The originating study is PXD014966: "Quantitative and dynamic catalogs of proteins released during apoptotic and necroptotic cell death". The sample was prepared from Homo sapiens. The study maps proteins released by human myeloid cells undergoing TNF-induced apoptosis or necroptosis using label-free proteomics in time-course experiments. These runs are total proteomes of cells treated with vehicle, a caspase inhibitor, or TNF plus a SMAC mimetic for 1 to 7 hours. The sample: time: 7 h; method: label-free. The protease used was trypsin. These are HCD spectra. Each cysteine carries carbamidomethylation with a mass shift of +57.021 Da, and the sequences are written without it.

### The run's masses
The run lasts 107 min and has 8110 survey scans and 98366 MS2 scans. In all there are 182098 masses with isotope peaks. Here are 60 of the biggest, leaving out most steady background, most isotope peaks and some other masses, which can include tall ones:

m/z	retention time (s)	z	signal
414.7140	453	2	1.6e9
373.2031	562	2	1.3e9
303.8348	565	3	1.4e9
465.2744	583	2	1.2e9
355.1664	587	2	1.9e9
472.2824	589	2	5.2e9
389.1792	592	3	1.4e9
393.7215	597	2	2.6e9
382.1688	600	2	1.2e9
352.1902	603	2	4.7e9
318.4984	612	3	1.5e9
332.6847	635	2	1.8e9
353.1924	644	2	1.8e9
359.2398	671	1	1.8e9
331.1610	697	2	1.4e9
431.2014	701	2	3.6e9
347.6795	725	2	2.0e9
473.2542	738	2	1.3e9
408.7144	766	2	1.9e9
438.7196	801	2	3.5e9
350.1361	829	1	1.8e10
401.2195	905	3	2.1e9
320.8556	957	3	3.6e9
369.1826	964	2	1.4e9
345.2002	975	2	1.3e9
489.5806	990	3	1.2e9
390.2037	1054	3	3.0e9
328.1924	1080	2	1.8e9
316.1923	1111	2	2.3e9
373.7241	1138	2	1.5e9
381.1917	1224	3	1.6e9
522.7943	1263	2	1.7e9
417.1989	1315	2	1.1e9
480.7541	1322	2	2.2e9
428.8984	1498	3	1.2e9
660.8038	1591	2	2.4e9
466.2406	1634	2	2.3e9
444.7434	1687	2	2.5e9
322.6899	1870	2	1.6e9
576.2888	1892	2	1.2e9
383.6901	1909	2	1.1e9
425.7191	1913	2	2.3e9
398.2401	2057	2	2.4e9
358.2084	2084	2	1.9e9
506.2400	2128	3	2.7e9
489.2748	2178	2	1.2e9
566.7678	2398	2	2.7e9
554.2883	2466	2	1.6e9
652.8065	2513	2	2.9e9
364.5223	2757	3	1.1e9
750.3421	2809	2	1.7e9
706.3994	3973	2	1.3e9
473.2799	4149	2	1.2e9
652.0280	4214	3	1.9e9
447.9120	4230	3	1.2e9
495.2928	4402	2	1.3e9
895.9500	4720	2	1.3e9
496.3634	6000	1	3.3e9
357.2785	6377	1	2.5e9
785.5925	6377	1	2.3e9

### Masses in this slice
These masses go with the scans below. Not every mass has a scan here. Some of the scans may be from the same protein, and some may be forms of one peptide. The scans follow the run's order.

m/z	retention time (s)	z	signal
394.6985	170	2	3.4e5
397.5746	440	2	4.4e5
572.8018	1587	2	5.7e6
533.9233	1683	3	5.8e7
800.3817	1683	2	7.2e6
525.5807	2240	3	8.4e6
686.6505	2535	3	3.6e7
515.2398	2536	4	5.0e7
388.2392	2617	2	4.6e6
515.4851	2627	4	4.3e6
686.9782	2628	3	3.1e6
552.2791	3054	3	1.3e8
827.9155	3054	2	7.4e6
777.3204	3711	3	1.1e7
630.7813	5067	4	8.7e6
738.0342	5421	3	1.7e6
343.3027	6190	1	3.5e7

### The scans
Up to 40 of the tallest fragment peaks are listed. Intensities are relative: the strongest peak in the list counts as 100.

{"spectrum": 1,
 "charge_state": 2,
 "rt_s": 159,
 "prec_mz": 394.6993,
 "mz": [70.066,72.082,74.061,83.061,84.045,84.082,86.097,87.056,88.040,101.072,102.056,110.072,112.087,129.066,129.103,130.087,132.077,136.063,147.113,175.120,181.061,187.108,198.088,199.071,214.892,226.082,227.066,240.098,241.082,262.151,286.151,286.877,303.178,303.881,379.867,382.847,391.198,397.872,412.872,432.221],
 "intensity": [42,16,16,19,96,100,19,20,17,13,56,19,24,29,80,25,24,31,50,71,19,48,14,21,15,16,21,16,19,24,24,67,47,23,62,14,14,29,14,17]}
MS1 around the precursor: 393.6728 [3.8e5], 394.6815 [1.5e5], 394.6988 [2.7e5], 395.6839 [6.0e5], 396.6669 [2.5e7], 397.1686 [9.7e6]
Peptide call: NQAEAQK
Certainty: tentative, 60%
Other possibilities: other - tentative, 40%
Source protein: Isoform Alpha of Nectin-2 (NECTIN2, Q92692-2) (or a close relative), if the peptide is right
Labelled peaks:
immonium E-H2O	84.045
immonium K-NH3	84.082
a1	87.056
immonium Q	101.072
immonium E	102.056
y1-H2O	129.103
y1-NH3	130.087
y1	147.113
b2-NH3	226.082
a3	286.151

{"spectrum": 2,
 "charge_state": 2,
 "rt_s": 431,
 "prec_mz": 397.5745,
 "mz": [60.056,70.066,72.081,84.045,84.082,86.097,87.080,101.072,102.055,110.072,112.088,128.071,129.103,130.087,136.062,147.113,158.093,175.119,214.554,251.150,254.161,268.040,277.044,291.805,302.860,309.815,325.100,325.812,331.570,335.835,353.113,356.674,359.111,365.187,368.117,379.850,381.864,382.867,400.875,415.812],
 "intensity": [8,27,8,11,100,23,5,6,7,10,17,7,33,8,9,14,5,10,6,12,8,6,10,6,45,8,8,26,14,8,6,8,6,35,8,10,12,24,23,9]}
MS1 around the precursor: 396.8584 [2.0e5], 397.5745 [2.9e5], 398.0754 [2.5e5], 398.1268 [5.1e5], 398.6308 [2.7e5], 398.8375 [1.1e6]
Peptide call: no peptide assigned

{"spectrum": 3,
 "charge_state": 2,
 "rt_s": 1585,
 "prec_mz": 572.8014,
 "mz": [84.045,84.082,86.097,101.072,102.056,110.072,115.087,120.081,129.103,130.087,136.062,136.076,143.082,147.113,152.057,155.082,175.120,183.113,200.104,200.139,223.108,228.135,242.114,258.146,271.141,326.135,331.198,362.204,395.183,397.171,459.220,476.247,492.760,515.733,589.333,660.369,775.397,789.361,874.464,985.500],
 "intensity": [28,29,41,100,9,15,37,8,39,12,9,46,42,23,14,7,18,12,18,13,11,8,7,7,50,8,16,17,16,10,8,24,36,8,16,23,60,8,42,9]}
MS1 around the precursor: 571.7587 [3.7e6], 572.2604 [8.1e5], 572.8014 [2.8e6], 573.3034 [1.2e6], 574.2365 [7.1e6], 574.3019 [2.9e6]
Peptide call: AAQVDALNSQK
Certainty: confident, 99%
Other possibilities: none in contention
Source protein: Ribonuclease T2 (RNASET2, O00584)
Labelled peaks:
immonium Q-NH3	84.045
immonium K-NH3	84.082
immonium L/I	86.097
immonium Q	101.072
a2	115.087
y1-H2O	129.103
y1-NH3	130.087
b2	143.082
y1	147.113
int(AQ)	200.104
int(QV-CO)	200.139
int(QV)	228.135
y2-NH3	258.146
b3	271.141
y3	362.204
y4-NH3	459.220
y4	476.247
y9-H2O^2	492.760
y5	589.333
y6	660.369
y7	775.397
y8	874.464
y9-NH3	985.500

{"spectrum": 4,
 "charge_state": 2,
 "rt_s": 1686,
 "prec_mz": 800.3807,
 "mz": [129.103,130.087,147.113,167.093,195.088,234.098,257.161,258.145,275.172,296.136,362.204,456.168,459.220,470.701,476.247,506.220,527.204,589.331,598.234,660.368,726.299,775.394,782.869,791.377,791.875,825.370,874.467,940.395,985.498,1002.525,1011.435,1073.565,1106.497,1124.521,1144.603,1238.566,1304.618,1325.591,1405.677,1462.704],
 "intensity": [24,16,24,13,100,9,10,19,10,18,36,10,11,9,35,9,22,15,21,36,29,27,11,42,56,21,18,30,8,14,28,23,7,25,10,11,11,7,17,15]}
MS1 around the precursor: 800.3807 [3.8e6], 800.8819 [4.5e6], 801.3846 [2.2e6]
Relative to scan 3, the neutral mass is about 455.16 Da heavier. Shared peaks include scan 3's y1, y3, y4, y5, y6, y7 and y8. Moved by the same mass: scan 3's b3 to 726.299 (b7 here).
Peptide call: HGTCAAQVDALNSQK
Certainty: confident, 99%
Other possibilities: none in contention
Source protein: Ribonuclease T2 (RNASET2, O00584)
Labelled peaks:
y1-H2O	129.103
y1-NH3	130.087
y1	147.113
a2	167.093
b2	195.088
y2-H2O	257.161
y2-NH3	258.145
y2	275.172
b3	296.136
y3	362.204
b4	456.168
y4-NH3	459.220
b9^2	470.701
y4	476.247
b10^2	506.220
b5	527.204
y5	589.331
y6	660.368
b7	726.299
y7	775.394
p-H2O^2	791.377
p-NH3^2	791.875
b8	825.370
y8	874.467
b9	940.395
y9-NH3	985.498
y9	1002.525
b10	1011.435
y10	1073.565
b11-H2O	1106.497
b11	1124.521
y11	1144.603
b12	1238.566
y12	1304.618
b13	1325.591
y13	1405.677
y14	1462.704

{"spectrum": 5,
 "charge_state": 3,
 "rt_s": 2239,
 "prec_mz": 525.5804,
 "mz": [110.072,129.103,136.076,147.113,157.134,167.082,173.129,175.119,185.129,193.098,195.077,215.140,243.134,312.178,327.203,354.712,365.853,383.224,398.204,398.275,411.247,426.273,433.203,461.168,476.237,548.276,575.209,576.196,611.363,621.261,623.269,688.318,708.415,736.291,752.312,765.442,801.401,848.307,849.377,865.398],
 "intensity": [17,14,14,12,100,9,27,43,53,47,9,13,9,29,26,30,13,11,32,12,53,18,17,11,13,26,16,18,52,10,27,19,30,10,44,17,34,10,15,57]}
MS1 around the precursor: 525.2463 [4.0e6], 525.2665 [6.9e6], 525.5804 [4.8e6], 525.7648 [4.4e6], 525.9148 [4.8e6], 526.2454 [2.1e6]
Peptide call: AGQTTYSGVIDCFR
Certainty: tentative, 60%
Other possibilities: other - tentative, 40%
Source protein: Electrogenic aspartate/glutamate antiporter SLC25A12, mitochondrial (SLC25A12, O75746) (or a close relative), if the peptide is right
Labelled peaks:
immonium Y	136.076
y1	175.119
y7-NH3	849.377
b9	865.398

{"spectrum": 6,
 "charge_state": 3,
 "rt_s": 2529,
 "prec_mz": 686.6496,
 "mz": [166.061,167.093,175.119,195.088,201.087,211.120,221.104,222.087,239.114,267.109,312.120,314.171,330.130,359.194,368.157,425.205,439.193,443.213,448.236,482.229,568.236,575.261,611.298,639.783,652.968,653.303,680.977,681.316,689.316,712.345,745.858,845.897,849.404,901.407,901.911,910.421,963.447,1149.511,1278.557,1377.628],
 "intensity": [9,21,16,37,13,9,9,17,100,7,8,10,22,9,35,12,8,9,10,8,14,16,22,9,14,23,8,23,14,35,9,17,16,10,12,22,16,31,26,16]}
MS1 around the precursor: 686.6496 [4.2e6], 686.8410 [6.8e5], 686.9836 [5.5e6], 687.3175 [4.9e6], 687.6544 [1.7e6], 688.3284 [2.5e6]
Peptide call: THEAEIVEGENHTYCIR
Certainty: confident, 99%
Other possibilities: none in contention
Source protein: Filamin-A (FLNA, P21333)
Labelled peaks:
y1	175.119
int(EA)	201.087
a2	211.120
b2-H2O	221.104
b2	239.114
int(HE)	267.109
int(EAE-H2O)	312.120
int(AEI)	314.171
int(EAE)	330.130
b3	368.157
y6^2	425.205
b4	439.193
int(EAEI)	443.213
y3	448.236
y7^2	482.229
b5	568.236
y9^2	575.261
y4	611.298
y10^2	639.783
y16^3	652.968
y16^3 M+1	653.303
p-NH3^3	680.977
b6	681.316
y11^2	689.316
y5	712.345
y12^2	745.858
y14^2	845.897
y6	849.404
y15-H2O^2	901.407
y15-NH3^2	901.911
y15^2	910.421
y7	963.447
y9	1149.511
y10	1278.557
y11	1377.628

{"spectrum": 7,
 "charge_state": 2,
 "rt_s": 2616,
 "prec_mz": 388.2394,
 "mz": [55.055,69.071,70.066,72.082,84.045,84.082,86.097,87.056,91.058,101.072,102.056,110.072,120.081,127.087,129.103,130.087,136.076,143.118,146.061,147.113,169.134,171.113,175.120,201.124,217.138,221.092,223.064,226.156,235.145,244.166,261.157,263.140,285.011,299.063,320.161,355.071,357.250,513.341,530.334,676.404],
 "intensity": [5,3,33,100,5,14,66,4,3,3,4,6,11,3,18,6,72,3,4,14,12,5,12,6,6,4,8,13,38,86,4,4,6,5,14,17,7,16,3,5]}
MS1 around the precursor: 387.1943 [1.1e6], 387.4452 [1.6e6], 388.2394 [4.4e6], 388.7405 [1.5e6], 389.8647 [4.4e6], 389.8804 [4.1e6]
Peptide call: VYGVIPK
Certainty: confident, 99%
Other possibilities: none in contention
Source protein: Ribonuclease T2 (RNASET2, O00584)
Labelled peaks:
immonium P	70.066
immonium V	72.082
immonium K-NH3	84.082
immonium L/I	86.097
y1-H2O	129.103
y1-NH3	130.087
immonium Y	136.076
y1	147.113
int(YG)	221.092
y2-H2O	226.156
a2	235.145
y2	244.166
b2	263.140
b3	320.161
y3	357.250
y5	513.341
y6	676.404

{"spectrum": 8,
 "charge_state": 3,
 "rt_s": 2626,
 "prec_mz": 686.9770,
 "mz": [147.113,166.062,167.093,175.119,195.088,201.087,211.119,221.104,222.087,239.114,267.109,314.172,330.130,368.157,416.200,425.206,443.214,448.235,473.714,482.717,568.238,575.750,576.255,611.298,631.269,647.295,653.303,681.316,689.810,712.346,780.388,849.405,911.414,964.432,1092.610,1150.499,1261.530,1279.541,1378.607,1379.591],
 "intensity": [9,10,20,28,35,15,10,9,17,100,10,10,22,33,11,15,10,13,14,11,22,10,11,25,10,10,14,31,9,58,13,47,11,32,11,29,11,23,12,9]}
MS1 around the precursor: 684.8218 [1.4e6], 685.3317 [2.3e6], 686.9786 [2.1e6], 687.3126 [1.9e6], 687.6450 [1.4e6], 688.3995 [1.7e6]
Relative to scan 6, this peptide measures about 0.98 Da heavier. Shared peaks include scan 6's b5, b6, y1, y3, y4, y5, y6 and y6^2. Moved by the same mass, divided by the ion's charge: that scan's y7 to 964.432, y7^2 to 482.717, y9 to 1150.499, y9^2 to 575.750, y10 to 1279.541.
Peptide call: THEAEIVEGEN(deam)HTYCIR
Certainty: confident, 99%
Other possibilities: none in contention
Source protein: Filamin-A (FLNA, P21333)
Labelled peaks:
y1	175.119
int(EA)	201.087
a2	211.119
b2-H2O	221.104
b2	239.114
int(HE)	267.109
int(AEI)	314.172
int(EAE)	330.130
b3	368.157
y6-H2O^2	416.200
y6^2	425.206
int(EAEI)	443.214
y3	448.235
y7-H2O^2	473.714
y7^2	482.717
b5	568.238
y9^2	575.750
y9^2 M+1	576.255
y4	611.298
y10-H2O^2	631.269
b6	681.316
y11^2	689.810
y5	712.346
b7	780.388
y6	849.405
y7	964.432
y9	1150.499
y10-H2O	1261.530
y10	1279.541
y11	1378.607

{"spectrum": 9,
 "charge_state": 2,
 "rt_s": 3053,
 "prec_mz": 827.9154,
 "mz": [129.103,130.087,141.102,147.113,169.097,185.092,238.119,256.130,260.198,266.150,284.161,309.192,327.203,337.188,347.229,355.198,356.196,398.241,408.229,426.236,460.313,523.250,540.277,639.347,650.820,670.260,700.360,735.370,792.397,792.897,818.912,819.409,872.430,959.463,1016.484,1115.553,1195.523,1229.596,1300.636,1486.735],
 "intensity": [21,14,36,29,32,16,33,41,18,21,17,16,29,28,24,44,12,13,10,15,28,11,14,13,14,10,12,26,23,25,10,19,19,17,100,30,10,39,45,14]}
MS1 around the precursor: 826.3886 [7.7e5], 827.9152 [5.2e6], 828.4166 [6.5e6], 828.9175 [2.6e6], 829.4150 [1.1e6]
Peptide call: APSVANVGSHCDLSLK
Certainty: confident, 99%
Other possibilities: none in contention
Source protein: Filamin-A (FLNA, P21333)
Labelled peaks:
y1-H2O	129.103
y1-NH3	130.087
a2	141.102
y1	147.113
b2	169.097
int(PS)	185.092
b3-H2O	238.119
b3	256.130
y2	260.198
int(PSV-H2O)	266.150
int(PSV)	284.161
a4	327.203
b4-H2O	337.188
y3	347.229
b4	355.198
a5	398.241
b5-H2O	408.229
b5	426.236
y4	460.313
b6-NH3	523.250
b6	540.277
b7	639.347
y12^2	650.820
y13^2	700.360
y6	735.370
y15^2	792.397
y15^2 M+1	792.897
p-H2O^2	818.912
p-NH3^2	819.409
y7	872.430
y8	959.463
y9	1016.484
y10	1115.553
b12	1195.523
y11	1229.596
y12	1300.636
y14	1486.735

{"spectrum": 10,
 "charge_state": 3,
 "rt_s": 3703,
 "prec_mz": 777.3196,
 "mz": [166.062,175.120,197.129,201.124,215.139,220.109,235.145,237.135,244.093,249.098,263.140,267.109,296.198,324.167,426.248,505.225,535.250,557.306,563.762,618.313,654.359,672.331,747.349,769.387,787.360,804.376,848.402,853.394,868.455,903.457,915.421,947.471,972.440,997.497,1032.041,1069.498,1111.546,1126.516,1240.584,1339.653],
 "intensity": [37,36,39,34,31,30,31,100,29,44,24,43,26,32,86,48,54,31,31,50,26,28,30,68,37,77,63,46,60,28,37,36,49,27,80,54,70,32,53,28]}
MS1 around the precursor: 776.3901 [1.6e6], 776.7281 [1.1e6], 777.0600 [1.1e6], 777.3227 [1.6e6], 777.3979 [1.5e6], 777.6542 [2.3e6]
Peptide call: VHSPSGALEECYVTEIDQDK with an iron(III) ion in place of three protons (+52.911 Da); the site is not settled
Certainty: tentative, 40%
Other possibilities: other - tentative, 60%
Source protein: Filamin-A (FLNA, P21333), if the peptide is right
Labelled peaks:
b2	237.135
b3	324.167
y4	505.225
y5	618.313
y6	747.349
y7	848.402
y8	947.471

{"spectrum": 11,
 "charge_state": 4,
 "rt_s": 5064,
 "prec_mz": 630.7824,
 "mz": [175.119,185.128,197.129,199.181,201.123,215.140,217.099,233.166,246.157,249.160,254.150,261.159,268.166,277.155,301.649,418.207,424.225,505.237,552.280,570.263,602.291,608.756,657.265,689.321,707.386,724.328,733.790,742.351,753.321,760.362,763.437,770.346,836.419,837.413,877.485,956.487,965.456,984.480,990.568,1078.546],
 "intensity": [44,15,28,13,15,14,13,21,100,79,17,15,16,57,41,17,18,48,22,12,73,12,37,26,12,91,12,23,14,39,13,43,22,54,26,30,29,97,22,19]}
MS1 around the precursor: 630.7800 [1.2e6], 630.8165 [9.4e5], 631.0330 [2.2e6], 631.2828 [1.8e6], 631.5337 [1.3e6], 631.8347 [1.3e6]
Peptide call: FNEEHIPDSPFVVPVASPSGDAR + an iron(III) ion in place of three protons (+52.911 Da) (site open)
Certainty: tentative, 40%
Other possibilities: other - tentative, 60%
Source protein: Filamin-A (FLNA, P21333), if the peptide is right
Labelled peaks:
y1	175.119
int(VP)	197.129
y2	246.157
int(PVA)	268.166
y6^2	301.649
y4	418.207
y5	505.237
y6	602.291
b5	657.265
y7	689.321
y8-H2O	742.351
b6-NH3	753.321
y8	760.362
b6	770.346
y10	956.487

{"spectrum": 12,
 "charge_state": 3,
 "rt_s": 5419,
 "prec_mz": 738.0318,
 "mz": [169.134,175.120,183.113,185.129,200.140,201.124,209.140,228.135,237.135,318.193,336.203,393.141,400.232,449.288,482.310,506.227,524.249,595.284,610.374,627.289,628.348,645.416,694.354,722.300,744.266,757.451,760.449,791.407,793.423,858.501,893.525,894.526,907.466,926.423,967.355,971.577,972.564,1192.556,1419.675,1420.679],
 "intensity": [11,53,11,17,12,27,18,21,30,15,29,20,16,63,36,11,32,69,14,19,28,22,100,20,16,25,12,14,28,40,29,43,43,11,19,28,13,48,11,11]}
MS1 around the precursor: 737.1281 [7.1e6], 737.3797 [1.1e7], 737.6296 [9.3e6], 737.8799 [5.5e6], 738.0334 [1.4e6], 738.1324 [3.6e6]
Peptide call: HVVLPVDDDSDLNVVASFDR
Certainty: confident, 99%
Other possibilities: none in contention
Source protein: Retinoblastoma-binding protein 5 (RBBP5, Q15291)
Labelled peaks:
y1	175.120
int(LN-CO)	200.140
a2	209.140
int(LN)	228.135
b2	237.135
b3-H2O	318.193
b3	336.203
b4	449.288
y4	524.249
y5	595.284
b6	645.416
y6	694.354
y7	793.423
y8	907.466
b11	1192.556
b13	1419.675
b13 M+1	1420.679
Probably mixed in: FGGEHVPNSPFQVTALAGDQPSVQPPLR [z=4] - y4 482.310, y5 610.374, b6 627.289, y8 893.525

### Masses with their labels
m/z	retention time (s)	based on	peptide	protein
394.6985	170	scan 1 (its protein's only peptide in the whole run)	NQAEAQK (uncertain)	NECTIN2 (or a close relative), if the peptide is right (rests on one peptide)
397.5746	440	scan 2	unknown	-
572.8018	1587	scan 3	AAQVDALNSQK	RNASET2
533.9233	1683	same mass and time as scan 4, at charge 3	HGTCAAQVDALNSQK	RNASET2
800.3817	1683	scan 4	HGTCAAQVDALNSQK	RNASET2
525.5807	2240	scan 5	AGQTTYSGVIDCFR (uncertain)	SLC25A12 (or a close relative), if the peptide is right
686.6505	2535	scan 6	THEAEIVEGENHTYCIR	FLNA
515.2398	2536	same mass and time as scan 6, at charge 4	THEAEIVEGENHTYCIR	FLNA
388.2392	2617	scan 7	VYGVIPK	RNASET2
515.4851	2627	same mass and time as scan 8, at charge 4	THEAEIVEGEN(deam)HTYCIR	FLNA
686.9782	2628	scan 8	THEAEIVEGEN(deam)HTYCIR	FLNA
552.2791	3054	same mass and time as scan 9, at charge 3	APSVANVGSHCDLSLK	FLNA
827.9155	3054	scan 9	APSVANVGSHCDLSLK	FLNA
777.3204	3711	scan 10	VHSPSGALEECYVTEIDQDK and an iron(III) ion in place of three protons (+52.911 Da), position not fixed by the fragments (only a guess)	FLNA, if the peptide is right
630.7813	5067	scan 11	FNEEHIPDSPFVVPVASPSGDAR and an iron(III) ion in place of three protons (+52.911 Da), position not fixed by the fragments (only a guess)	FLNA, if the peptide is right
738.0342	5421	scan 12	HVVLPVDDDSDLNVVASFDR	RBBP5
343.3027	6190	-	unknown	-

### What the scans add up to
- Scans 3, 4 and 7: 3 peptides of Ribonuclease T2 (RNASET2, O00584). These scans cover residues 118-132 and 175-181 of its 256 residues.
- Scans 6, 8 and 9: 2 peptides of Filamin-A (FLNA, P21333). These scans cover residues 2150-2165 and 2185-2201 of its 2647 residues. Scans 10 and 11 may belong here too.